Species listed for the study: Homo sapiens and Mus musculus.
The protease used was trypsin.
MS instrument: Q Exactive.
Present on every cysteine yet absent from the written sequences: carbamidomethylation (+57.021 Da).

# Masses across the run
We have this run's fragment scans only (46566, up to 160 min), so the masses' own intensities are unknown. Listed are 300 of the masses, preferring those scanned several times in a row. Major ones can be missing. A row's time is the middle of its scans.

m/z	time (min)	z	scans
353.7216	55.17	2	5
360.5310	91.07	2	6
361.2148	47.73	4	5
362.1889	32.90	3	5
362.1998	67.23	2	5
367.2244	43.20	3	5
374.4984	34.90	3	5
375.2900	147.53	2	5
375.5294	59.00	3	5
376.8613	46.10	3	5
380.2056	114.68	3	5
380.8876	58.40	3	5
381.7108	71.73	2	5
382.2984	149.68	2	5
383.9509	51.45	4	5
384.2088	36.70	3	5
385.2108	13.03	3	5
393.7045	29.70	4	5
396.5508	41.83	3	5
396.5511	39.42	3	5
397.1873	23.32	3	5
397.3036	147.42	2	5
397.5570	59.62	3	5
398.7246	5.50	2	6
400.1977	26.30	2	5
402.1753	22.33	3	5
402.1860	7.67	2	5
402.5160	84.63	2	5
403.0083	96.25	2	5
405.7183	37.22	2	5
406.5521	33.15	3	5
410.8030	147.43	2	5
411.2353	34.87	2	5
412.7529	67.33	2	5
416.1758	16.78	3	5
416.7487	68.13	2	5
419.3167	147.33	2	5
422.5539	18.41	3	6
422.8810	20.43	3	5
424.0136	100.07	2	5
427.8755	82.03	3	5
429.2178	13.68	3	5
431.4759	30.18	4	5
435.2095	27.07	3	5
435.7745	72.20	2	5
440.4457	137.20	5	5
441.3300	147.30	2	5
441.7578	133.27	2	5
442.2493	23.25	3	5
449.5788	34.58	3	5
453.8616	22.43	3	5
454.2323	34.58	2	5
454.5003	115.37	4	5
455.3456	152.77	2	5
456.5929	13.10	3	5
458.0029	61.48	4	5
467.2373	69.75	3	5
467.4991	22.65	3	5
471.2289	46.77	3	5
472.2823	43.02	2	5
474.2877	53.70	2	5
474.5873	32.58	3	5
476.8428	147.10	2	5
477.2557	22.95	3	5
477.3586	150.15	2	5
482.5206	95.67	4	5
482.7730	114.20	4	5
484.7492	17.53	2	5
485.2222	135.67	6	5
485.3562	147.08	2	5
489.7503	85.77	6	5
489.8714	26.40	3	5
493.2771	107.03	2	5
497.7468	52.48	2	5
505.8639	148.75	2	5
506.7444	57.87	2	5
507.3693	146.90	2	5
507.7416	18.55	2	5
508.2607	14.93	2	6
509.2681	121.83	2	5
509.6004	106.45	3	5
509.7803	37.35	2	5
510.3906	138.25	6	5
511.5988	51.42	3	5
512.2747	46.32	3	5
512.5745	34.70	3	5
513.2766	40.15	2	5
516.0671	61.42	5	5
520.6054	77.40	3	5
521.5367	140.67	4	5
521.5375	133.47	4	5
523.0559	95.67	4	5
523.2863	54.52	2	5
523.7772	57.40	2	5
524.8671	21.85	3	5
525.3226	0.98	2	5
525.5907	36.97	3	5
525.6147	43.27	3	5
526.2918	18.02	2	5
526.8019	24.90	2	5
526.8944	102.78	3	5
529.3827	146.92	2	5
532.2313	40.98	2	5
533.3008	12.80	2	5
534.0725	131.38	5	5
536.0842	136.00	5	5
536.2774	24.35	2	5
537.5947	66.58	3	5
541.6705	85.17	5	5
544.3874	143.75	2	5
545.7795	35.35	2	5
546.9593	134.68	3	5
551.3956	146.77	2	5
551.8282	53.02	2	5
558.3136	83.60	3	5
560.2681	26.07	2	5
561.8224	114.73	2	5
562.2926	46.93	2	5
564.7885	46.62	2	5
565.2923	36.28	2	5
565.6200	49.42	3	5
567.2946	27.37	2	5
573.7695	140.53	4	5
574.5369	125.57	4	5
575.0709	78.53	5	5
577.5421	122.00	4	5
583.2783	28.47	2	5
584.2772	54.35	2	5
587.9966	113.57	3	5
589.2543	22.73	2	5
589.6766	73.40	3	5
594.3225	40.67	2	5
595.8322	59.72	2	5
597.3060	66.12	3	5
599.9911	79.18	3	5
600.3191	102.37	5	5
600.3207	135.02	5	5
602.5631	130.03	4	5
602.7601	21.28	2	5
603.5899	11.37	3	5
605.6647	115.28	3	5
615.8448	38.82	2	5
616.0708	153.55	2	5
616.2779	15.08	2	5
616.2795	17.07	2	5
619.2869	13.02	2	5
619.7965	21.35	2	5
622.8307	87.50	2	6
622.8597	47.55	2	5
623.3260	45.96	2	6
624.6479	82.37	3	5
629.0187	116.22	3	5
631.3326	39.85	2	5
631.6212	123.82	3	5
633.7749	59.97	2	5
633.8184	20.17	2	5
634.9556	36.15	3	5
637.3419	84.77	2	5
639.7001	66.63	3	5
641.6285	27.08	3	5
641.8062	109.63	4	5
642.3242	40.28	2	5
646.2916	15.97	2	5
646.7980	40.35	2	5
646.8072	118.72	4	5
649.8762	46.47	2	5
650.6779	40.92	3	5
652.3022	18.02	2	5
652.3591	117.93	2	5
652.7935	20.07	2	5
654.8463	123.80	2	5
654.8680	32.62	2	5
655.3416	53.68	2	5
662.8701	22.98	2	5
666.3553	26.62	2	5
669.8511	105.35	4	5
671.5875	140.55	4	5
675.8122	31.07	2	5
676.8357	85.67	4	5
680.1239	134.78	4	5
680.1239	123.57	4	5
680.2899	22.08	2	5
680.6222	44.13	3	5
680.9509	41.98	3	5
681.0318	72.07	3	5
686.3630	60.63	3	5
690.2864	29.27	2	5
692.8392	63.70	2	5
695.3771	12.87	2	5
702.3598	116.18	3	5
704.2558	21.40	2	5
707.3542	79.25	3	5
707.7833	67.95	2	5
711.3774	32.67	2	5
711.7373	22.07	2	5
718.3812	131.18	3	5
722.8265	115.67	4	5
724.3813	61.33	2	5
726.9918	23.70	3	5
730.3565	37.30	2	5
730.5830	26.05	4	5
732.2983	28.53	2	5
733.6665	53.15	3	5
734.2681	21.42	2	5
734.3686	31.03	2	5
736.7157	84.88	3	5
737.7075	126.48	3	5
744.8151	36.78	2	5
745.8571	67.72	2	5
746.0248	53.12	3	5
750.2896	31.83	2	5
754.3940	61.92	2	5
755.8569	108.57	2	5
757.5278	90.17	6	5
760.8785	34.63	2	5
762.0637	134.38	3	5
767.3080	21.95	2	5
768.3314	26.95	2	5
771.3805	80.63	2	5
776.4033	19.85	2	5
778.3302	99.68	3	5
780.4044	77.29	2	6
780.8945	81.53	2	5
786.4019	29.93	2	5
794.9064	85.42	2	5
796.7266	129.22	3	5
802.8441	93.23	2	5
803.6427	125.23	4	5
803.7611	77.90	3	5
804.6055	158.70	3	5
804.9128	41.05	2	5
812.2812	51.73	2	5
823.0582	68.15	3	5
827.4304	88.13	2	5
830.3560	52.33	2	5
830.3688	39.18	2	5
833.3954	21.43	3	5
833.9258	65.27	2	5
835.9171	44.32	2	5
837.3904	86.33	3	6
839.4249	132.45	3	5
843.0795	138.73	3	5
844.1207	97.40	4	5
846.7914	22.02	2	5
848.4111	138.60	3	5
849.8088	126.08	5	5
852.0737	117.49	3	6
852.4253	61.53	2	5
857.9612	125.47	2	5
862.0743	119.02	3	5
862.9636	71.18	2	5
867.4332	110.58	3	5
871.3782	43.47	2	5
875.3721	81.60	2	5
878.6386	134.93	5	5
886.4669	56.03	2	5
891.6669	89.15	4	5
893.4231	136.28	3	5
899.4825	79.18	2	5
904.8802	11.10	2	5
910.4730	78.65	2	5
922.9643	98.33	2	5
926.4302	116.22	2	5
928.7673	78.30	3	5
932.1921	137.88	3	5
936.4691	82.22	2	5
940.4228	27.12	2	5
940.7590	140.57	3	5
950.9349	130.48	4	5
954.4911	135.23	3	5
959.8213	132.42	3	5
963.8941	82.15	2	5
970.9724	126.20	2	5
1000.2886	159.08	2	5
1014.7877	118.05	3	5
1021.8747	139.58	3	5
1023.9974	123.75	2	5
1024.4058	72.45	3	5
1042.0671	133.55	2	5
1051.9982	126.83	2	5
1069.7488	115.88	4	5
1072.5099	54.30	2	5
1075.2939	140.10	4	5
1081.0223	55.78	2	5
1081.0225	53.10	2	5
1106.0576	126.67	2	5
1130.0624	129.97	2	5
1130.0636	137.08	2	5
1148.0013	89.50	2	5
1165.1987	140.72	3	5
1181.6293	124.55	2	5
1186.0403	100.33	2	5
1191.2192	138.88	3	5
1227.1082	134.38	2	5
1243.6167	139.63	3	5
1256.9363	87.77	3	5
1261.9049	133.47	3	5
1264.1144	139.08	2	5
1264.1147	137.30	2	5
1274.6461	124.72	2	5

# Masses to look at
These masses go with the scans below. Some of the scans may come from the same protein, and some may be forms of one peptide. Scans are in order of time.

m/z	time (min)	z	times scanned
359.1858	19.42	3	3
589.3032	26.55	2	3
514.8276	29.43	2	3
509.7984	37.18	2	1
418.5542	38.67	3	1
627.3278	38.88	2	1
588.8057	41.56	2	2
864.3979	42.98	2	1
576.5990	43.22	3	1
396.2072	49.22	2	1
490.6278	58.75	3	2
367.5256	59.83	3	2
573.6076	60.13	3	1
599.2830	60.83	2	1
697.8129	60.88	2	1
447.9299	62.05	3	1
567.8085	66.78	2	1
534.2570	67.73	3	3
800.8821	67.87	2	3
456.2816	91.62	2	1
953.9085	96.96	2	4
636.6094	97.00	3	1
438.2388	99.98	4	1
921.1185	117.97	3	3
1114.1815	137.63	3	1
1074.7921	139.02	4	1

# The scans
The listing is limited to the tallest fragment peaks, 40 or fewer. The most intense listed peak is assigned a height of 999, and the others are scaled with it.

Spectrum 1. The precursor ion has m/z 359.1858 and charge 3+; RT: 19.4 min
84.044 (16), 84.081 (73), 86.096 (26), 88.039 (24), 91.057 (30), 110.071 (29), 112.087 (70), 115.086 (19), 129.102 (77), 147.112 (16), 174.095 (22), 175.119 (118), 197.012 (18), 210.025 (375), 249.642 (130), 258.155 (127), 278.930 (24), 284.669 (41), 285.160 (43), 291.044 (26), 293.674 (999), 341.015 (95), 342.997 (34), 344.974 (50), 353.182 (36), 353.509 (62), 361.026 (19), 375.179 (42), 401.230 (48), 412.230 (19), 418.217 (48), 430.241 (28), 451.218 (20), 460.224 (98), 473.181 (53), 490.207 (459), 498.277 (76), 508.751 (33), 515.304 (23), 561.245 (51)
Candidate: RSMDAPSRR [99%]
Peak labels:
84.044 16 unknown
84.081 73 unknown
86.096 26 unknown
88.039 24 imm D
91.057 30 unknown
110.071 29 unknown
112.087 70 imm R-NH3
115.086 19 unknown
129.102 77 unknown
147.112 16 unknown
174.095 22 unknown
175.119 118 y1
197.012 18 unknown
210.025 375 unknown
249.642 130 y4-NH3^2
258.155 127 y4^2
278.930 24 unknown
284.669 41 y5-H2O^2
285.160 43 y5-NH3^2
291.044 26 unknown
293.674 999 y5^2
341.015 95 unknown
342.997 34 unknown
344.974 50 unknown
353.182 36 prec-H2O^3
353.509 62 prec-NH3^3
361.026 19 unknown
375.179 42 b3
401.230 48 unknown
412.230 19 internal APSR
418.217 48 unknown
430.241 28 unknown
451.218 20 b8^2
460.224 98 y8^2
473.181 53 b4-NH3
490.207 459 b4
498.277 76 y4-NH3
508.751 33 unknown
515.304 23 y4
561.245 51 b5

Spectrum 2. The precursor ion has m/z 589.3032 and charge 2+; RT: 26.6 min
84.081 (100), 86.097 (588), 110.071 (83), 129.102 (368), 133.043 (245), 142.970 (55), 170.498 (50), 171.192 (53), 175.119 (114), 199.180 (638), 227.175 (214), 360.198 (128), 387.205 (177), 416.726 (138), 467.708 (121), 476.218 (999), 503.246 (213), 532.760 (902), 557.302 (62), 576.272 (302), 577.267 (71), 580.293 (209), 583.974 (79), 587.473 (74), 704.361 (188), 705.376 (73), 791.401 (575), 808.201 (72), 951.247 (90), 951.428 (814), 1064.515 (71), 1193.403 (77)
Candidate: ILCSKSENAR [99%]
Peak labels:
84.081 100 imm K-NH3
86.097 588 imm L/I
110.071 83 unknown
129.102 368 unknown
133.043 245 imm C(cam)
142.970 55 unknown
170.498 50 unknown
171.192 53 unknown
175.119 114 y1
199.180 638 a2
227.175 214 b2
360.198 128 y3
387.205 177 b3
416.726 138 unknown
467.708 121 y8-NH3^2
476.218 999 y8^2
503.246 213 unknown
532.760 902 y9^2
557.302 62 unknown
576.272 302 y5
577.267 71 unknown
580.293 209 prec-H2O^2
583.974 79 unknown
587.473 74 unknown
704.361 188 y6
705.376 73 unknown
791.401 575 y7
808.201 72 unknown
951.247 90 unknown
951.428 814 y8
1064.515 71 y9
1193.403 77 unknown

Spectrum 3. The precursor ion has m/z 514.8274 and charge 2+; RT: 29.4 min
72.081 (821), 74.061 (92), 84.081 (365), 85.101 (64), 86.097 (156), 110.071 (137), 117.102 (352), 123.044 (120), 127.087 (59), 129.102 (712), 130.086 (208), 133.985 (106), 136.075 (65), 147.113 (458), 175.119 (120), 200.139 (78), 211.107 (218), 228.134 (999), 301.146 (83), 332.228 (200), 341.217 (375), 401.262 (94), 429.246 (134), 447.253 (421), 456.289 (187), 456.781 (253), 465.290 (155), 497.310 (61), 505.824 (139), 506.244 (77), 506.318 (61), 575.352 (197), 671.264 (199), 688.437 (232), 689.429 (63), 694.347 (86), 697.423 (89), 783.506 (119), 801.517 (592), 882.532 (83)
Candidate: LNIVSIGKGK [75%]
Peak labels:
72.081 821 imm V
74.061 92 unknown
84.081 365 imm K-NH3
85.101 64 unknown
86.097 156 imm L/I
110.071 137 unknown
117.102 352 unknown
123.044 120 unknown
127.087 59 unknown
129.102 712 y1-H2O
130.086 208 y1-NH3
133.985 106 unknown
136.075 65 unknown
147.113 458 y1
175.119 120 unknown
200.139 78 a2
211.107 218 b2-NH3
228.134 999 b2
301.146 83 unknown
332.228 200 y3
341.217 375 b3
401.262 94 y8^2
429.246 134 unknown
447.253 421 unknown
456.289 187 unknown
456.781 253 unknown
465.290 155 unknown
497.310 61 unknown
505.824 139 prec-H2O^2
506.244 77 unknown
506.318 61 unknown
575.352 197 unknown
671.264 199 unknown
688.437 232 y7
689.429 63 unknown
694.347 86 unknown
697.423 89 b7
783.506 119 y8-H2O
801.517 592 y8
882.532 83 b9

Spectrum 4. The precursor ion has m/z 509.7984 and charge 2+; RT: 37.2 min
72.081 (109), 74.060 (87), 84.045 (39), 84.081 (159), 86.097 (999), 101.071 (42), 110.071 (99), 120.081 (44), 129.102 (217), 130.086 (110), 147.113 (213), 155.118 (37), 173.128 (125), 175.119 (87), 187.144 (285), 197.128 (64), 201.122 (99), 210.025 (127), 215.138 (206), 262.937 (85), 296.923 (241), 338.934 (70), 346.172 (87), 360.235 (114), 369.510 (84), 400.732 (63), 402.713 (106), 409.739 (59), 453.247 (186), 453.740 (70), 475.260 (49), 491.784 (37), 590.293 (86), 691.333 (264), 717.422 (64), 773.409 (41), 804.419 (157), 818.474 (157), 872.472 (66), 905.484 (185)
Candidate: LSTTDRVVK [98%]
Peak labels:
72.081 109 imm V
74.060 87 imm T
84.045 39 unknown
84.081 159 imm K-NH3
86.097 999 imm L/I
101.071 42 unknown
110.071 99 unknown
120.081 44 unknown
129.102 217 y1-H2O
130.086 110 y1-NH3
147.113 213 y1
155.118 37 unknown
173.128 125 a2
175.119 87 unknown
187.144 285 unknown
197.128 64 unknown
201.122 99 b2
210.025 127 unknown
215.138 206 unknown
262.937 85 unknown
296.923 241 unknown
338.934 70 unknown
346.172 87 unknown
360.235 114 unknown
369.510 84 unknown
400.732 63 y7-H2O^2
402.713 106 unknown
409.739 59 y7^2
453.247 186 unknown
453.740 70 unknown
475.260 49 unknown
491.784 37 unknown
590.293 86 unknown
691.333 264 unknown
717.422 64 y6
773.409 41 b7
804.419 157 unknown
818.474 157 y7
872.472 66 b8
905.484 185 unknown

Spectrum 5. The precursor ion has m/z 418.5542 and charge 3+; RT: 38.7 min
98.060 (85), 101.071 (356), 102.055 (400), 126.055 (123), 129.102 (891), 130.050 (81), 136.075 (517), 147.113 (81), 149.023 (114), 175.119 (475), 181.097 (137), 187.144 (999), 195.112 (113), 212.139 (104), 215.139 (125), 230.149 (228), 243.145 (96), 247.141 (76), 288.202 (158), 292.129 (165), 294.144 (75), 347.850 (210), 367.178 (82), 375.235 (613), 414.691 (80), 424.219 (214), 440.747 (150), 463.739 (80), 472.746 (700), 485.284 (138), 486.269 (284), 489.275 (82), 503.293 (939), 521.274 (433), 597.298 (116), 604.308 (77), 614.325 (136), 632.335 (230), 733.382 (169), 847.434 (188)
Candidate: TKYQTEQSLR [99%]
Peak labels:
98.060 85 unknown
101.071 356 imm Q
102.055 400 imm E
126.055 123 unknown
129.102 891 unknown
130.050 81 unknown
136.075 517 imm Y
147.113 81 unknown
149.023 114 unknown
175.119 475 y1
181.097 137 unknown
187.144 999 unknown
195.112 113 unknown
212.139 104 b2-H2O
215.139 125 unknown
230.149 228 b2
243.145 96 y4-H2O^2
247.141 76 unknown
288.202 158 y2
292.129 165 internal YQ
294.144 75 unknown
347.850 210 unknown
367.178 82 b6-H2O^2
375.235 613 y3
414.691 80 unknown
424.219 214 unknown
440.747 150 unknown
463.739 80 unknown
472.746 700 unknown
485.284 138 y4-H2O
486.269 284 y4-NH3
489.275 82 unknown
503.293 939 y4
521.274 433 b4
597.298 116 unknown
604.308 77 b5-H2O
614.325 136 y5-H2O
632.335 230 y5
733.382 169 y6
847.434 188 unknown

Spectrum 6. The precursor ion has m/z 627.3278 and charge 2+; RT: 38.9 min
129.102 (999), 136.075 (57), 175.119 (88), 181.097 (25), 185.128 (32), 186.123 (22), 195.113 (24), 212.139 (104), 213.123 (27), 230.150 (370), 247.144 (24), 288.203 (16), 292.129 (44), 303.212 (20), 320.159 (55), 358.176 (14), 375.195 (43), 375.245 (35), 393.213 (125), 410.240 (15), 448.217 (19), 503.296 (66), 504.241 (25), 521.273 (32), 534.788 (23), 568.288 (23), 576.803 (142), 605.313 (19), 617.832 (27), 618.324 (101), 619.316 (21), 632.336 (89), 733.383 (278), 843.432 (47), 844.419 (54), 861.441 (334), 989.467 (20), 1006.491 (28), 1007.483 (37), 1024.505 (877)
The same neutral mass as scan 5, at another charge and at about the same time. The peaks in common include that scan's b2, b4, y1, y2, y4, y5 and y6.
Candidate: TKYQTEQSLR [99%]
Peak labels:
129.102 999 unknown
136.075 57 imm Y
175.119 88 y1
181.097 25 unknown
185.128 32 unknown
186.123 22 unknown
195.113 24 unknown
212.139 104 b2-H2O
213.123 27 b2-NH3
230.150 370 b2
247.144 24 unknown
288.203 16 y2
292.129 44 internal YQ
303.212 20 unknown
320.159 55 unknown
358.176 14 unknown
375.195 43 unknown
375.245 35 unknown
393.213 125 b3
410.240 15 unknown
448.217 19 unknown
503.296 66 y4
504.241 25 b4-NH3
521.273 32 b4
534.788 23 unknown
568.288 23 y9-NH3^2
576.803 142 y9^2
605.313 19 unknown
617.832 27 unknown
618.324 101 prec-H2O^2
619.316 21 unknown
632.336 89 y5
733.383 278 y6
843.432 47 y7-H2O
844.419 54 y7-NH3
861.441 334 y7
989.467 20 unknown
1006.491 28 y8-H2O
1007.483 37 y8-NH3
1024.505 877 y8

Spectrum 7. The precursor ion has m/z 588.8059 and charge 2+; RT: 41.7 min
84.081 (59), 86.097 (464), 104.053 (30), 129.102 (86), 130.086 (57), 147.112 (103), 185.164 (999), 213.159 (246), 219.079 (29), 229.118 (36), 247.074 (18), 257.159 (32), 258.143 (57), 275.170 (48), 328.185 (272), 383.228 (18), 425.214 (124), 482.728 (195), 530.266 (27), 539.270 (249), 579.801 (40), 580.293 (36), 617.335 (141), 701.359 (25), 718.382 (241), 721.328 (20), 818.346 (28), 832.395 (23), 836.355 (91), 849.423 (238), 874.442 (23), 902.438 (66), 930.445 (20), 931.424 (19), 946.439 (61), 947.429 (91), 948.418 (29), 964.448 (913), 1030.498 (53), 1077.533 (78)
Candidate: VIDMTGREQK [99%]
Peak labels:
84.081 59 imm K-NH3
86.097 464 imm L/I
104.053 30 imm M
129.102 86 y1-H2O
130.086 57 y1-NH3
147.112 103 y1
185.164 999 a2
213.159 246 b2
219.079 29 internal DM-CO
229.118 36 internal ID
247.074 18 internal DM
257.159 32 y2-H2O
258.143 57 y2-NH3
275.170 48 y2
328.185 272 b3
383.228 18 unknown
425.214 124 y7^2
482.728 195 y8^2
530.266 27 y9-H2O^2
539.270 249 y9^2
579.801 40 prec-H2O^2
580.293 36 prec-NH3^2
617.335 141 y5
701.359 25 y6-NH3
718.382 241 y6
721.328 20 unknown
818.346 28 unknown
832.395 23 y7-NH3
836.355 91 unknown
849.423 238 y7
874.442 23 a8
902.438 66 b8
930.445 20 unknown
931.424 19 unknown
946.439 61 y8-H2O
947.429 91 y8-NH3
948.418 29 unknown
964.448 913 y8
1030.498 53 b9
1077.533 78 y9

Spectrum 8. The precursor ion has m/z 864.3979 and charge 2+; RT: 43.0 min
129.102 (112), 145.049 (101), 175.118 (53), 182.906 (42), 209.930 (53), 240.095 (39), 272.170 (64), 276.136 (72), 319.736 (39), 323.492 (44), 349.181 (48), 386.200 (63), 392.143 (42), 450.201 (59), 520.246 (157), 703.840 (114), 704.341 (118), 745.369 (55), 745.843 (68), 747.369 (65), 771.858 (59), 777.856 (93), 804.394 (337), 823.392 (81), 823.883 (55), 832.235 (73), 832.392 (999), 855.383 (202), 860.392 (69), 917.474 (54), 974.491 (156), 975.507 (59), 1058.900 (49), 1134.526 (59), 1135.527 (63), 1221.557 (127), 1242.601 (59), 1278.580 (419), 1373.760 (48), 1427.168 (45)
Candidate: SSM[Oxidation]KGSCGIGGGIGGGSSR [99%]
Peak labels:
129.102 112 unknown
145.049 101 unknown
175.118 53 y1
182.906 42 unknown
209.930 53 unknown
240.095 39 unknown
272.170 64 unknown
276.136 72 internal M[Oxidation]K
319.736 39 unknown
323.492 44 unknown
349.181 48 y3
386.200 63 b4-CH4SO
392.143 42 unknown
450.201 59 b4
520.246 157 y6
703.840 114 y16^2
704.341 118 y16^2 isotope
745.369 55 unknown
745.843 68 unknown
747.369 65 y9
771.858 59 unknown
777.856 93 unknown
804.394 337 y10
823.392 81 unknown
823.883 55 unknown
832.235 73 unknown
832.392 999 prec-CH4SO^2
855.383 202 prec-H2O^2
860.392 69 b9-CH4SO
917.474 54 y11
974.491 156 y12
975.507 59 unknown
1058.900 49 unknown
1134.526 59 y13
1135.527 63 y13 isotope
1221.557 127 y14
1242.601 59 unknown
1278.580 419 y15
1373.760 48 unknown
1427.168 45 unknown

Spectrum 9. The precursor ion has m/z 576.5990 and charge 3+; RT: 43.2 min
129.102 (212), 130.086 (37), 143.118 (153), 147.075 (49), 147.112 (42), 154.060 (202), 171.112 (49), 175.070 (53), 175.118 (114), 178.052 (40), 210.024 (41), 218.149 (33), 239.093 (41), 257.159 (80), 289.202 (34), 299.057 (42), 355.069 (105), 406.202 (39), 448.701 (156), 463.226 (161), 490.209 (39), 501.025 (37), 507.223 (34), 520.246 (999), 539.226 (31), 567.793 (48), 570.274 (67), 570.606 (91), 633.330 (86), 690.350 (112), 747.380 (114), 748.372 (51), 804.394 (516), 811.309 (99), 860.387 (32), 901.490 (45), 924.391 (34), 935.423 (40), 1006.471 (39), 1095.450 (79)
The same neutral mass as scan 8, at another charge and at about the same time. The peaks in common include scan 8's y1, y6, y9 and y10.
Candidate: SSM[Oxidation]KGSCGIGGGIGGGSSR [99%]
Peak labels:
129.102 212 unknown
130.086 37 unknown
143.118 153 internal GI-CO
147.075 49 a2
147.112 42 unknown
154.060 202 unknown
171.112 49 internal GI
175.070 53 b2
175.118 114 y1
178.052 40 unknown
210.024 41 unknown
218.149 33 unknown
239.093 41 unknown
257.159 80 unknown
289.202 34 unknown
299.057 42 unknown
355.069 105 unknown
406.202 39 y4
448.701 156 unknown
463.226 161 y5
490.209 39 unknown
501.025 37 unknown
507.223 34 b5
520.246 999 y6
539.226 31 b12-H2O^2
567.793 48 unknown
570.274 67 unknown
570.606 91 unknown
633.330 86 y7
690.350 112 y8
747.380 114 y9
748.372 51 unknown
804.394 516 y10
811.309 99 b8
860.387 32 b9-CH4SO
901.490 45 unknown
924.391 34 b9
935.423 40 unknown
1006.471 39 unknown
1095.450 79 b12

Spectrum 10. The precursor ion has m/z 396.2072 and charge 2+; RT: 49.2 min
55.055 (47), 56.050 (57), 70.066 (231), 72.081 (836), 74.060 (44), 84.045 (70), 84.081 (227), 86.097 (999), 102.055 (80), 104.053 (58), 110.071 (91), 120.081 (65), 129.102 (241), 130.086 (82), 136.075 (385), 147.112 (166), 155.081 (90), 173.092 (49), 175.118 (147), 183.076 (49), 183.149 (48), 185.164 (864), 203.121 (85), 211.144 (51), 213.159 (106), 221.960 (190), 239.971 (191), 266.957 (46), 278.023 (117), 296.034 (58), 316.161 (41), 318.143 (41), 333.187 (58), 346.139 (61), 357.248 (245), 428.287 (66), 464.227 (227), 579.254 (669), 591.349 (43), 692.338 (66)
Relative to scan 7, this peptide measures about 385.20 Da lighter. The peaks in common include scan 7's b2. Moved by the same mass: scan 7's y6 to 333.19 (y3 here), y7 to 464.23 (y4 here), y8 to 579.25 (y5 here), y9 to 692.34 (y6 here).
Candidate: VIDMTGR [99%]
Peak labels:
55.055 47 unknown
56.050 57 unknown
70.066 231 unknown
72.081 836 imm V
74.060 44 imm T
84.045 70 unknown
84.081 227 unknown
86.097 999 imm L/I
102.055 80 unknown
104.053 58 imm M
110.071 91 unknown
120.081 65 unknown
129.102 241 unknown
130.086 82 unknown
136.075 385 unknown
147.112 166 unknown
155.081 90 unknown
173.092 49 unknown
175.118 147 y1
183.076 49 unknown
183.149 48 unknown
185.164 864 a2
203.121 85 unknown
211.144 51 unknown
213.159 106 b2
221.960 190 unknown
239.971 191 unknown
266.957 46 unknown
278.023 117 unknown
296.034 58 unknown
316.161 41 y3-NH3
318.143 41 unknown
333.187 58 y3
346.139 61 unknown
357.248 245 unknown
428.287 66 unknown
464.227 227 y4
579.254 669 y5
591.349 43 unknown
692.338 66 y6

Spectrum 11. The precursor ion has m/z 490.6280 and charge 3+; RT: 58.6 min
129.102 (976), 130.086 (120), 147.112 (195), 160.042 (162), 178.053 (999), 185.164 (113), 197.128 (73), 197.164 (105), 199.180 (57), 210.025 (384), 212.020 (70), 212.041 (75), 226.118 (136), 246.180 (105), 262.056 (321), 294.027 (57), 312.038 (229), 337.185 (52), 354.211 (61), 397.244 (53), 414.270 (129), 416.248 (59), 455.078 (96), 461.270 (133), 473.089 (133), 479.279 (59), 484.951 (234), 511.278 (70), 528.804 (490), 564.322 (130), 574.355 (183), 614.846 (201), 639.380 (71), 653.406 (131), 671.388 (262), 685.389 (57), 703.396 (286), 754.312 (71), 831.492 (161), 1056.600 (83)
Candidate: KLTAPQKELSQVK [99%]
Peak labels:
129.102 976 y1-H2O
130.086 120 y1-NH3
147.112 195 y1
160.042 162 unknown
178.053 999 unknown
185.164 113 unknown
197.128 73 unknown
197.164 105 unknown
199.180 57 unknown
210.025 384 unknown
212.020 70 unknown
212.041 75 unknown
226.118 136 unknown
246.180 105 y2
262.056 321 unknown
294.027 57 unknown
312.038 229 unknown
337.185 52 unknown
354.211 61 internal PQK
397.244 53 b4-NH3
414.270 129 b4
416.248 59 y7^2
455.078 96 unknown
461.270 133 y4
473.089 133 unknown
479.279 59 unknown
484.951 234 prec-NH3^3
511.278 70 unknown
528.804 490 y9^2
564.322 130 y10^2
574.355 183 y5
614.846 201 y11^2
639.380 71 b6
653.406 131 unknown
671.388 262 y12^2
685.389 57 y6-H2O
703.396 286 y6
754.312 71 unknown
831.492 161 y7
1056.600 83 y9

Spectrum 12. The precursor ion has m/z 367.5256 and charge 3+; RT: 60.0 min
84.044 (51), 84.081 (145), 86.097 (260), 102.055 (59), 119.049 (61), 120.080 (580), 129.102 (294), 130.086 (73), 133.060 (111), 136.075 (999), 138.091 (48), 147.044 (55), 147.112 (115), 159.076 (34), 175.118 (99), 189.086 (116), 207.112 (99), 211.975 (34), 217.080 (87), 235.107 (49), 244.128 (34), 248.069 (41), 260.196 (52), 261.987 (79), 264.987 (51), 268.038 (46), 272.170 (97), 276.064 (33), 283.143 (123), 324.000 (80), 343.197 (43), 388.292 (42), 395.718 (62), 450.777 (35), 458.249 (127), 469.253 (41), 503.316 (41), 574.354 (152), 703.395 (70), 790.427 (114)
Candidate: YFSEADKIK [99%]
Peak labels:
84.044 51 imm E-H2O
84.081 145 imm K-NH3
86.097 260 imm L/I
102.055 59 imm E
119.049 61 unknown
120.080 580 imm F
129.102 294 y1-H2O
130.086 73 y1-NH3
133.060 111 unknown
136.075 999 imm Y
138.091 48 unknown
147.044 55 unknown
147.112 115 y1
159.076 34 unknown
175.118 99 unknown
189.086 116 internal SE-CO
207.112 99 internal FS-CO
211.975 34 unknown
217.080 87 internal SE
235.107 49 internal FS
244.128 34 internal DK
248.069 41 unknown
260.196 52 y2
261.987 79 unknown
264.987 51 unknown
268.038 46 unknown
272.170 97 unknown
276.064 33 unknown
283.143 123 a2
324.000 80 unknown
343.197 43 y6-H2O^2
388.292 42 y3
395.718 62 y7^2
450.777 35 unknown
458.249 127 unknown
469.253 41 y8^2
503.316 41 y4
574.354 152 y5
703.395 70 y6
790.427 114 y7

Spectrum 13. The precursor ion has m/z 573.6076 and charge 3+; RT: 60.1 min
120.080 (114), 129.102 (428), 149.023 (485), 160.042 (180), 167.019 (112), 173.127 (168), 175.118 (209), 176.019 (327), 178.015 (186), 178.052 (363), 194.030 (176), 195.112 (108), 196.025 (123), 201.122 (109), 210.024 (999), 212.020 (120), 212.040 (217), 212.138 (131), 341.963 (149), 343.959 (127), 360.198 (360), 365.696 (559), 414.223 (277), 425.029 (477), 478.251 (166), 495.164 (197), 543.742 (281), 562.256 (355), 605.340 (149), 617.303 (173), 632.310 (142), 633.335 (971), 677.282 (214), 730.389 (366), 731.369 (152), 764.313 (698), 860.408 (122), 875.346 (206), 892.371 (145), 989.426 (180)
Candidate: LSRFEPPQSDSDGQR [99%]
Peak labels:
120.080 114 imm F
129.102 428 unknown
149.023 485 unknown
160.042 180 unknown
167.019 112 unknown
173.127 168 a2
175.118 209 y1
176.019 327 unknown
178.015 186 unknown
178.052 363 unknown
194.030 176 unknown
195.112 108 internal PP
196.025 123 unknown
201.122 109 b2
210.024 999 unknown
212.020 120 unknown
212.040 217 unknown
212.138 131 unknown
341.963 149 unknown
343.959 127 unknown
360.198 360 y3
365.696 559 b6^2
414.223 277 b7^2
425.029 477 unknown
478.251 166 b8^2
495.164 197 unknown
543.742 281 y10^2
562.256 355 y5
605.340 149 a5
617.303 173 unknown
632.310 142 unknown
633.335 971 b5
677.282 214 y6
730.389 366 b6
731.369 152 unknown
764.313 698 y7
860.408 122 unknown
875.346 206 y8-NH3
892.371 145 y8
989.426 180 y9

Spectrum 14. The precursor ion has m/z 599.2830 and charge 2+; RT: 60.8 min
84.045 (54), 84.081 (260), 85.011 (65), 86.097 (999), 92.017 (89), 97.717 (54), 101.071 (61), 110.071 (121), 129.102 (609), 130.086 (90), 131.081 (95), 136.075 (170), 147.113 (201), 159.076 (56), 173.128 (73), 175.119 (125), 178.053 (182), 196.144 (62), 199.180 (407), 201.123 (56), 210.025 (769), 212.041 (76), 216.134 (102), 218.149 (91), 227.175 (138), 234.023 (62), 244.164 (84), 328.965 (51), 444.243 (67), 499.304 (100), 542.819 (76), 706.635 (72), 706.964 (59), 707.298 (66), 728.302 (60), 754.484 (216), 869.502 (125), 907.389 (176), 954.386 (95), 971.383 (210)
Candidate: unassigned

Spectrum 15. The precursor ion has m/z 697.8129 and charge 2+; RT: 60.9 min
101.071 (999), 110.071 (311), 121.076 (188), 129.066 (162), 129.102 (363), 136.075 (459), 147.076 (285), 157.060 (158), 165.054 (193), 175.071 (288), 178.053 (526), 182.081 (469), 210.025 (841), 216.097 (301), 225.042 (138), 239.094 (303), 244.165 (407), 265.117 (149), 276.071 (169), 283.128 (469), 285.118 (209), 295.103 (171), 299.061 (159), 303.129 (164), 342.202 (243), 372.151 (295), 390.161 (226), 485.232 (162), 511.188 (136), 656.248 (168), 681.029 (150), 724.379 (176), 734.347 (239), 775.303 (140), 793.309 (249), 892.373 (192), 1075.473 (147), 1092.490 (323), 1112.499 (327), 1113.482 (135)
Candidate: SSQSLVHSDGNTY [99%]
Peak labels:
101.071 999 imm Q
110.071 311 imm H
121.076 188 unknown
129.066 162 unknown
129.102 363 unknown
136.075 459 imm Y
147.076 285 a2
157.060 158 b2-H2O
165.054 193 unknown
175.071 288 b2
178.053 526 unknown
182.081 469 y1
210.025 841 unknown
216.097 301 internal SQ
225.042 138 unknown
239.094 303 unknown
244.165 407 unknown
265.117 149 y2-H2O
276.071 169 unknown
283.128 469 y2
285.118 209 b3-H2O
295.103 171 unknown
299.061 159 unknown
303.129 164 b3
342.202 243 unknown
372.151 295 b4-H2O
390.161 226 b4
485.232 162 b5-H2O
511.188 136 unknown
656.248 168 y6
681.029 150 unknown
724.379 176 unknown
734.347 239 unknown
775.303 140 y7-H2O
793.309 249 y7
892.373 192 y8
1075.473 147 y10-NH3
1092.490 323 y10
1112.499 327 b11
1113.482 135 unknown

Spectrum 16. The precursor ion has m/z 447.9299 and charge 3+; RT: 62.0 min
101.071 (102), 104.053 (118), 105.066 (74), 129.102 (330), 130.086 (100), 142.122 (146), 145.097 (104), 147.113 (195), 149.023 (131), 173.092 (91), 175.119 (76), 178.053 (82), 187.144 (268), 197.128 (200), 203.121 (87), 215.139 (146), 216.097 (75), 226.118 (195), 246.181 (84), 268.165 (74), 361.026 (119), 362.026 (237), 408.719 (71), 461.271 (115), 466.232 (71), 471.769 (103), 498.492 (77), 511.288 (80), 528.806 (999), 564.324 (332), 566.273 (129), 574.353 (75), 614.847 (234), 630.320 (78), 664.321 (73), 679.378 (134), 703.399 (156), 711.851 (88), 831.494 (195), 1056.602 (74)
Compared with scan 11, the neutral mass is about 128.09 Da lighter. The peaks in common include scan 11's y4, y5, y6, y7, y9, y9^2, y10^2 and y11^2. Shifted by that mass: scan 11's b6 to 511.29 (b5 here).
Candidate: LTAPQKELSQVK [99%]
Peak labels:
101.071 102 imm Q
104.053 118 unknown
105.066 74 unknown
129.102 330 y1-H2O
130.086 100 y1-NH3
142.122 146 unknown
145.097 104 internal TA-CO
147.113 195 y1
149.023 131 unknown
173.092 91 internal TA
175.119 76 unknown
178.053 82 unknown
187.144 268 a2
197.128 200 b2-H2O
203.121 87 unknown
215.139 146 b2
216.097 75 internal SQ
226.118 195 internal PQ
246.181 84 y2
268.165 74 b3-H2O
361.026 119 unknown
362.026 237 unknown
408.719 71 unknown
461.271 115 y4
466.232 71 unknown
471.769 103 y8-NH3^2
498.492 77 unknown
511.288 80 b5
528.806 999 y9^2
564.324 332 y10^2
566.273 129 unknown
574.353 75 y5
614.847 234 y11^2
630.320 78 unknown
664.321 73 unknown
679.378 134 unknown
703.399 156 y6
711.851 88 unknown
831.494 195 y7
1056.602 74 y9

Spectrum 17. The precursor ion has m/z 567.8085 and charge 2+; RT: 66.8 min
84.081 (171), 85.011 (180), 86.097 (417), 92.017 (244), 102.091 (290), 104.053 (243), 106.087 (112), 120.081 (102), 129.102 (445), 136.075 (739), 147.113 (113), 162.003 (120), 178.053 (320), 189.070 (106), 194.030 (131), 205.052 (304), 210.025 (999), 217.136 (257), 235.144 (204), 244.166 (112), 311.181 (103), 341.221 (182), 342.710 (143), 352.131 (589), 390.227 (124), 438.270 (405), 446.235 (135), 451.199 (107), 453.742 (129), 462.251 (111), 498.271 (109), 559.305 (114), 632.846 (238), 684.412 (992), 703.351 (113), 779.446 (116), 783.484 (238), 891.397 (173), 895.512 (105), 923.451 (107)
Candidate: MGYVPGRGLGK [90%]
Peak labels:
84.081 171 imm K-NH3
85.011 180 unknown
86.097 417 imm L/I
92.017 244 unknown
102.091 290 unknown
104.053 243 imm M
106.087 112 unknown
120.081 102 unknown
129.102 445 y1-H2O
136.075 739 imm Y
147.113 113 y1
162.003 120 unknown
178.053 320 unknown
189.070 106 b2
194.030 131 unknown
205.052 304 unknown
210.025 999 unknown
217.136 257 unknown
235.144 204 unknown
244.166 112 unknown
311.181 103 internal PGR
341.221 182 unknown
342.710 143 y7^2
352.131 589 b3
390.227 124 unknown
438.270 405 unknown
446.235 135 unknown
451.199 107 b4
453.742 129 unknown
462.251 111 unknown
498.271 109 unknown
559.305 114 unknown
632.846 238 unknown
684.412 992 y7
703.351 113 unknown
779.446 116 unknown
783.484 238 y8
891.397 173 unknown
895.512 105 unknown
923.451 107 unknown

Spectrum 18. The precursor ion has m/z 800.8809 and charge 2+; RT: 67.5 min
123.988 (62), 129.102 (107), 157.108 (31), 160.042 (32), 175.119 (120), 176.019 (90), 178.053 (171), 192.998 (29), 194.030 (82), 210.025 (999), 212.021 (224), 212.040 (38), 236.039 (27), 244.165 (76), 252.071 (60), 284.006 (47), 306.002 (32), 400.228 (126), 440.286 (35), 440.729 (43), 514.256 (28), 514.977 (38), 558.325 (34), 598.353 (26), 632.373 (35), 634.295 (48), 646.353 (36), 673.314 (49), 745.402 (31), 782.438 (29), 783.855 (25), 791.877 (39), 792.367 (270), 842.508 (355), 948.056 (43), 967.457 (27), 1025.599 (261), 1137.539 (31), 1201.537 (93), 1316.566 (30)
Candidate: RKDFQYEAMQER [90%]
Peak labels:
123.988 62 unknown
129.102 107 unknown
157.108 31 y1-H2O
160.042 32 unknown
175.119 120 y1
176.019 90 unknown
178.053 171 unknown
192.998 29 unknown
194.030 82 unknown
210.025 999 unknown
212.021 224 unknown
212.040 38 unknown
236.039 27 unknown
244.165 76 unknown
252.071 60 unknown
284.006 47 unknown
306.002 32 unknown
400.228 126 b3
440.286 35 unknown
440.729 43 unknown
514.256 28 unknown
514.977 38 unknown
558.325 34 unknown
598.353 26 unknown
632.373 35 unknown
634.295 48 y5
646.353 36 unknown
673.314 49 unknown
745.402 31 unknown
782.438 29 unknown
783.855 25 unknown
791.877 39 prec-H2O^2
792.367 270 prec-NH3^2
842.508 355 unknown
948.056 43 unknown
967.457 27 b7
1025.599 261 unknown
1137.539 31 unknown
1201.537 93 y9
1316.566 30 y10

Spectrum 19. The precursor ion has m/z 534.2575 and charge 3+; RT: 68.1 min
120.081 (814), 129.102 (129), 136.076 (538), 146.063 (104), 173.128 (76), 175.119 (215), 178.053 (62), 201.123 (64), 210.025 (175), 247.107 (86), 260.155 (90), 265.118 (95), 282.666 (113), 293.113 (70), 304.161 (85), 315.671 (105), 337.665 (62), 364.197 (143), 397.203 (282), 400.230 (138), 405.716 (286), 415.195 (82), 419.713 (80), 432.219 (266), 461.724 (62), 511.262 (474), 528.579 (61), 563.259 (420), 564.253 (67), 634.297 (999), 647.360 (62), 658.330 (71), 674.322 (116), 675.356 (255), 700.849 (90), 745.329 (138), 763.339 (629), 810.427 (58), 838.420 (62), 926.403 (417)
Same neutral mass as scan 18, at another charge. Shared peaks include that scan's b3, y1 and y5.
Candidate: RKDFQYEAMQER [99%]
Peak labels:
120.081 814 imm F
129.102 129 unknown
136.076 538 imm Y
146.063 104 unknown
173.128 76 unknown
175.119 215 y1
178.053 62 unknown
201.123 64 unknown
210.025 175 unknown
247.107 86 unknown
260.155 90 unknown
265.118 95 internal YE-CO
282.666 113 unknown
293.113 70 internal YE
304.161 85 y2
315.671 105 unknown
337.665 62 unknown
364.197 143 unknown
397.203 282 unknown
400.230 138 b3
405.716 286 unknown
415.195 82 y3-NH3
419.713 80 b6^2
432.219 266 y3
461.724 62 unknown
511.262 474 unknown
528.579 61 prec-NH3^3
563.259 420 y4
564.253 67 unknown
634.297 999 y5
647.360 62 a5
658.330 71 b5-NH3
674.322 116 unknown
675.356 255 b5
700.849 90 unknown
745.329 138 y6-H2O
763.339 629 y6
810.427 58 a6
838.420 62 b6
926.403 417 y7

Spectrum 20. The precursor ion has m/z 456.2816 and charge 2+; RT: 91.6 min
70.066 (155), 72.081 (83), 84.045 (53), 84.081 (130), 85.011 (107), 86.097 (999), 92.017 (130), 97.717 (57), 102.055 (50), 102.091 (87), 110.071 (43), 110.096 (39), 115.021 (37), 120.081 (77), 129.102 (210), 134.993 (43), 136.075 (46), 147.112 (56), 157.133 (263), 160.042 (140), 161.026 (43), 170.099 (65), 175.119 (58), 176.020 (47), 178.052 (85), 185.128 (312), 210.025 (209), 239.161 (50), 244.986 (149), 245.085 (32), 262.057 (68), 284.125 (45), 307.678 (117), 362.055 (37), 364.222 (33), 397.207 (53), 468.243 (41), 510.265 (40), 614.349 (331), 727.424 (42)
Candidate: none found

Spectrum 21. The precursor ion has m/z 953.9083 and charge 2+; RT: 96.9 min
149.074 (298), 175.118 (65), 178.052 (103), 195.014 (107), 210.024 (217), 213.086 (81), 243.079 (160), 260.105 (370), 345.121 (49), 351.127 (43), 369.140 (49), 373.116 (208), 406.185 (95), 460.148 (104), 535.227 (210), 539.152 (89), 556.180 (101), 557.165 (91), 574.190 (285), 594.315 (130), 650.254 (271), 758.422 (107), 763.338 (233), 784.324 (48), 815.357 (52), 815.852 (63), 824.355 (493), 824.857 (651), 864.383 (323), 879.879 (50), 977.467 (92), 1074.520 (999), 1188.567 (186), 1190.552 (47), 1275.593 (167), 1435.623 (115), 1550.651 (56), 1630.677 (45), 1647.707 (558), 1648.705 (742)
Candidate: MQPDCSNPLTLDECAR [99%]
Peak labels:
149.074 298 unknown
175.118 65 y1
178.052 103 unknown
195.014 107 unknown
210.024 217 unknown
213.086 81 internal PD
243.079 160 b2-NH3
260.105 370 b2
345.121 49 unknown
351.127 43 unknown
369.140 49 unknown
373.116 208 internal PDC
406.185 95 y3
460.148 104 internal PDCS
535.227 210 y4
539.152 89 unknown
556.180 101 unknown
557.165 91 unknown
574.190 285 internal PDCSN
594.315 130 unknown
650.254 271 y5
758.422 107 unknown
763.338 233 y6
784.324 48 unknown
815.357 52 y14-H2O^2
815.852 63 y14-H2O^2 isotope
824.355 493 y14^2
824.857 651 y14^2 isotope
864.383 323 y7
879.879 50 y15-NH3^2
977.467 92 y8
1074.520 999 y9
1188.567 186 y10
1190.552 47 unknown
1275.593 167 y11
1435.623 115 y12
1550.651 56 y13
1630.677 45 y14-NH3
1647.707 558 y14
1648.705 742 y14 isotope

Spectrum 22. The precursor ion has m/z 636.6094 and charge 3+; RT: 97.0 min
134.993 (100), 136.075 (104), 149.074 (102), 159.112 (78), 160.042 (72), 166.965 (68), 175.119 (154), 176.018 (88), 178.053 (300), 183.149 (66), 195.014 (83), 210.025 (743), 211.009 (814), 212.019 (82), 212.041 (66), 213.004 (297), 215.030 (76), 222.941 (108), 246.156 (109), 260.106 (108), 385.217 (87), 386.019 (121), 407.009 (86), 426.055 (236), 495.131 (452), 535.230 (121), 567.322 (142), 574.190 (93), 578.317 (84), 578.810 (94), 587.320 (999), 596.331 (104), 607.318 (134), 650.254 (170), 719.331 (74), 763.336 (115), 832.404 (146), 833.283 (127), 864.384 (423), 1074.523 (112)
Candidate: MQPDCSNPLTLDECAR with an M+1 precursor [99%]
Peak labels:
134.993 100 unknown
136.075 104 unknown
149.074 102 unknown
159.112 78 unknown
160.042 72 unknown
166.965 68 unknown
175.119 154 y1
176.018 88 unknown
178.053 300 unknown
183.149 66 unknown
195.014 83 unknown
210.025 743 unknown
211.009 814 unknown
212.019 82 unknown
212.041 66 unknown
213.004 297 unknown
215.030 76 unknown
222.941 108 unknown
246.156 109 y2
260.106 108 b2
385.217 87 unknown
386.019 121 unknown
407.009 86 unknown
426.055 236 unknown
495.131 452 unknown
535.230 121 y4
567.322 142 unknown
574.190 93 unknown
578.317 84 unknown
578.810 94 unknown
587.320 999 unknown
596.331 104 unknown
607.318 134 unknown
650.254 170 y5
719.331 74 unknown
763.336 115 y6
832.404 146 unknown
833.283 127 b7
864.384 423 y7
1074.523 112 y9

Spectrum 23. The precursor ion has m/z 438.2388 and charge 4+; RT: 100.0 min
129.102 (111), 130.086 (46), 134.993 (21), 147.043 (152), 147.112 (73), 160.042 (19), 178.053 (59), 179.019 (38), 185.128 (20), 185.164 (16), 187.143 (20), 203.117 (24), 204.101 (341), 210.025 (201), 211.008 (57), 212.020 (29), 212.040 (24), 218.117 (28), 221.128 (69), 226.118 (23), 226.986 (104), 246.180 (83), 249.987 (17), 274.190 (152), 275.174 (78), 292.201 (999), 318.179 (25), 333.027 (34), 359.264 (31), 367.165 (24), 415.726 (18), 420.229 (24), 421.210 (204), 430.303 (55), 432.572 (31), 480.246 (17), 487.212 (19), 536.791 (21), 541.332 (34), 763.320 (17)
Candidate: NKEDFEKTLSQAIVK [90%]
Peak labels:
129.102 111 y1-H2O
130.086 46 y1-NH3
134.993 21 unknown
147.043 152 unknown
147.112 73 y1
160.042 19 unknown
178.053 59 unknown
179.019 38 unknown
185.128 20 unknown
185.164 16 unknown
187.143 20 unknown
203.117 24 unknown
204.101 341 unknown
210.025 201 unknown
211.008 57 unknown
212.020 29 unknown
212.040 24 unknown
218.117 28 unknown
221.128 69 unknown
226.118 23 b2-NH3
226.986 104 unknown
246.180 83 y2
249.987 17 unknown
274.190 152 unknown
275.174 78 unknown
292.201 999 unknown
318.179 25 unknown
333.027 34 unknown
359.264 31 y3
367.165 24 unknown
415.726 18 unknown
420.229 24 unknown
421.210 204 unknown
430.303 55 y4
432.572 31 unknown
480.246 17 unknown
487.212 19 b4
536.791 21 unknown
541.332 34 y5-NH3
763.320 17 b6

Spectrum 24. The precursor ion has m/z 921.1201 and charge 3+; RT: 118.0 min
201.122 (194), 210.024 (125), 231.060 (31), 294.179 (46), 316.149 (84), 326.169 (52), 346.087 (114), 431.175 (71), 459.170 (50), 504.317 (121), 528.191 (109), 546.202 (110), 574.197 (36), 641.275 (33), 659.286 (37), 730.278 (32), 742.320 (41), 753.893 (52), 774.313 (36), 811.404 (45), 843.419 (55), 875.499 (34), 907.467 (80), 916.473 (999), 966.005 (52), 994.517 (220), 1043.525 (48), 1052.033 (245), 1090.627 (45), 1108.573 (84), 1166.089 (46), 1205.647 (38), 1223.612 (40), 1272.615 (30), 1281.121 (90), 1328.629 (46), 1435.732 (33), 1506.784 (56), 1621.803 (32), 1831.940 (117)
Candidate: SLDDDLDGVPLDATEDSKKNEPIFK [99%]
Peak labels:
201.122 194 b2
210.024 125 unknown
231.060 31 internal DD
294.179 46 y2
316.149 84 b3
326.169 52 internal PLD
346.087 114 internal DDD
431.175 71 b4
459.170 50 internal LDDD
504.317 121 y4
528.191 109 b5-H2O
546.202 110 b5
574.197 36 unknown
641.275 33 b6-H2O
659.286 37 b6
730.278 32 unknown
742.320 41 unknown
753.893 52 y13^2
774.313 36 b7
811.404 45 y14^2
843.419 55 unknown
875.499 34 y7
907.467 80 y16-H2O^2
916.473 999 y16^2
966.005 52 y17^2
994.517 220 y18^2
1043.525 48 y19-NH3^2
1052.033 245 y19^2
1090.627 45 y9
1108.573 84 y20^2
1166.089 46 y21^2
1205.647 38 y10
1223.612 40 y22^2
1272.615 30 unknown
1281.121 90 y23^2
1328.629 46 unknown
1435.732 33 y12
1506.784 56 y13
1621.803 32 y14
1831.940 117 y16

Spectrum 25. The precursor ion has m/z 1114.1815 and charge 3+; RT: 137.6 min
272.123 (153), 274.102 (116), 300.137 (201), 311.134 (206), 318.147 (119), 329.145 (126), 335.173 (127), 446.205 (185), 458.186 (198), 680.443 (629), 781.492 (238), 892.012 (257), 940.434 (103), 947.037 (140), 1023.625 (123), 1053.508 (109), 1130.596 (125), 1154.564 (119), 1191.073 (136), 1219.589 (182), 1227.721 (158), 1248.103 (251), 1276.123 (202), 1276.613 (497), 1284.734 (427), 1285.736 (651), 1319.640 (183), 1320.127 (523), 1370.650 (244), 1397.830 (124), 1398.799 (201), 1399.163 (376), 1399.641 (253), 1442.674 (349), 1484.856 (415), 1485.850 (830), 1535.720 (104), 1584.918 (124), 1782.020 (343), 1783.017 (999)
Candidate: [Acetyl]-AASGESGTSGGGGSTEEAFMTFYSEVKQIEKR [60%]
Peak labels:
272.123 153 b3
274.102 116 unknown
300.137 201 unknown
311.134 206 b4-H2O
318.147 119 unknown
329.145 126 b4
335.173 127 unknown
446.205 185 unknown
458.186 198 b5
680.443 629 unknown
781.492 238 unknown
892.012 257 unknown
940.434 103 unknown
947.037 140 unknown
1023.625 123 unknown
1053.508 109 unknown
1130.596 125 unknown
1154.564 119 unknown
1191.073 136 unknown
1219.589 182 unknown
1227.721 158 unknown
1248.103 251 unknown
1276.123 202 y23^2
1276.613 497 unknown
1284.734 427 unknown
1285.736 651 unknown
1319.640 183 y24^2
1320.127 523 unknown
1370.650 244 unknown
1397.830 124 unknown
1398.799 201 unknown
1399.163 376 unknown
1399.641 253 unknown
1442.674 349 unknown
1484.856 415 unknown
1485.850 830 unknown
1535.720 104 unknown
1584.918 124 unknown
1782.020 343 unknown
1783.017 999 unknown

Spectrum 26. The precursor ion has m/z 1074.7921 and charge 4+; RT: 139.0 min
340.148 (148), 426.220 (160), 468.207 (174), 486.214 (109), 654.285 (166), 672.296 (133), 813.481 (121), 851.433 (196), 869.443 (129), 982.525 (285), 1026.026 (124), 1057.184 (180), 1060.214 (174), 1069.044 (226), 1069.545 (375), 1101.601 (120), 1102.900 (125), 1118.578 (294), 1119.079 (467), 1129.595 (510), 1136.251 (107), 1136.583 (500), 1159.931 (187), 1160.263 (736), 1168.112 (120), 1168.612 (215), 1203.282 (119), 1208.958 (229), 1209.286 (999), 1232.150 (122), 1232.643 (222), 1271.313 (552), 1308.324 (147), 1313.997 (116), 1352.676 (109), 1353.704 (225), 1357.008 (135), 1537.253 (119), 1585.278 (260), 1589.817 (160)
Candidate: EVEQWFATQTEELNKQVVSSSEQLQSYQAEIIELRR [90%]
Peak labels:
340.148 148 b3-H2O
426.220 160 unknown
468.207 174 b4-H2O
486.214 109 b4
654.285 166 b5-H2O
672.296 133 b5
813.481 121 unknown
851.433 196 unknown
869.443 129 unknown
982.525 285 unknown
1026.026 124 unknown
1057.184 180 unknown
1060.214 174 unknown
1069.044 226 y18^2
1069.545 375 y18^2 isotope
1101.601 120 unknown
1102.900 125 unknown
1118.578 294 y19^2
1119.079 467 y19^2 isotope
1129.595 510 unknown
1136.251 107 y29^3
1136.583 500 unknown
1159.931 187 y30^3
1160.263 736 y30^3 isotope
1168.112 120 y20^2
1168.612 215 y20^2 isotope
1203.282 119 unknown
1208.958 229 y31^3
1209.286 999 unknown
1232.150 122 y21^2
1232.643 222 y21^2 isotope
1271.313 552 unknown
1308.324 147 unknown
1313.997 116 unknown
1352.676 109 unknown
1353.704 225 unknown
1357.008 135 unknown
1537.253 119 unknown
1585.278 260 unknown
1589.817 160 unknown

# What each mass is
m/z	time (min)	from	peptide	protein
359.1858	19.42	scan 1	RSMDAPSRR	U2SURP
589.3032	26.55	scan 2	ILCSKSENAR	KRT33B of Homo sapiens (or a close relative), a contaminant
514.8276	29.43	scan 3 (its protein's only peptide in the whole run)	LNIVSIGKGK (uncertain)	YME1L1, if the peptide is right (rests on one peptide)
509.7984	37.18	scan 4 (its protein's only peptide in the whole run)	LSTTDRVVK	PPP3CA (rests on one peptide)
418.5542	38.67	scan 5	TKYQTEQSLR	KRT33B of Homo sapiens (or a close relative), a contaminant
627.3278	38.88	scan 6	TKYQTEQSLR	KRT33B of Homo sapiens (or a close relative), a contaminant
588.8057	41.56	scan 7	VIDMTGREQK	TFIP11
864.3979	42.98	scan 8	SSM[Oxidation]KGSCGIGGGIGGGSSR	KRT16 of Homo sapiens (or a close relative), a contaminant
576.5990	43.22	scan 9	SSM[Oxidation]KGSCGIGGGIGGGSSR	KRT16 of Homo sapiens (or a close relative), a contaminant
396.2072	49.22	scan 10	VIDMTGR	TFIP11
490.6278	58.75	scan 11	KLTAPQKELSQVK	TFIP11
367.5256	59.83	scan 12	YFSEADKIK	IMPDH2
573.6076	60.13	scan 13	LSRFEPPQSDSDGQR	U2SURP
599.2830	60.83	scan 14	no label	-
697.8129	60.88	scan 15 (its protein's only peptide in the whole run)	SSQSLVHSDGNTY	IGKV2D-24 (or a close relative) (rests on one peptide)
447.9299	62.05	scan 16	LTAPQKELSQVK	TFIP11
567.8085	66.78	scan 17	MGYVPGRGLGK	TFIP11
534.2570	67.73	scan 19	RKDFQYEAMQER	TFIP11
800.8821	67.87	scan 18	RKDFQYEAMQER	TFIP11
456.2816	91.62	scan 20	no label	-
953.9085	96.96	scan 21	MQPDCSNPLTLDECAR	TFIP11
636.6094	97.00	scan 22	MQPDCSNPLTLDECAR with an M+1 precursor	TFIP11
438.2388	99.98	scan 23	NKEDFEKTLSQAIVK	U2SURP
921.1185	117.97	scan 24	SLDDDLDGVPLDATEDSKKNEPIFK	U2SURP
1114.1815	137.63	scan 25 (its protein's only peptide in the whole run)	[Acetyl]-AASGESGTSGGGGSTEEAFMTFYSEVKQIEKR (uncertain)	DNAJC8, if the peptide is right (rests on one peptide)
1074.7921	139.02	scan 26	EVEQWFATQTEELNKQVVSSSEQLQSYQAEIIELRR	KRT33B of Homo sapiens (or a close relative), a contaminant

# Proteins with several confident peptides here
- Scans 1, 13, 23 and 24: 4 peptides of U2 snRNP-associated SURP motif-containing protein (U2SURP, O15042, Homo sapiens). These scans cover residues 228-251, 404-418 and 731-755 of its 1029 residues.
- Scans 2, 5, 6 and 26: 3 peptides of Keratin, type I cuticular Ha3-II (KRT33B, Q14525, Homo sapiens), a common contaminant. These scans cover residues 117-126, 143-152 and 242-277 of its 404 residues. 2 of the peptides could also come from a close relative.
- Scans 7, 10, 11, 16, 17, 18, 19, 21 and 22: 7 peptides of Tuftelin-interacting protein 11 (TFIP11, Q9UBB9, Homo sapiens). These scans cover residues 160-170, 255-277, 387-402 and 740-751 of its 837 residues.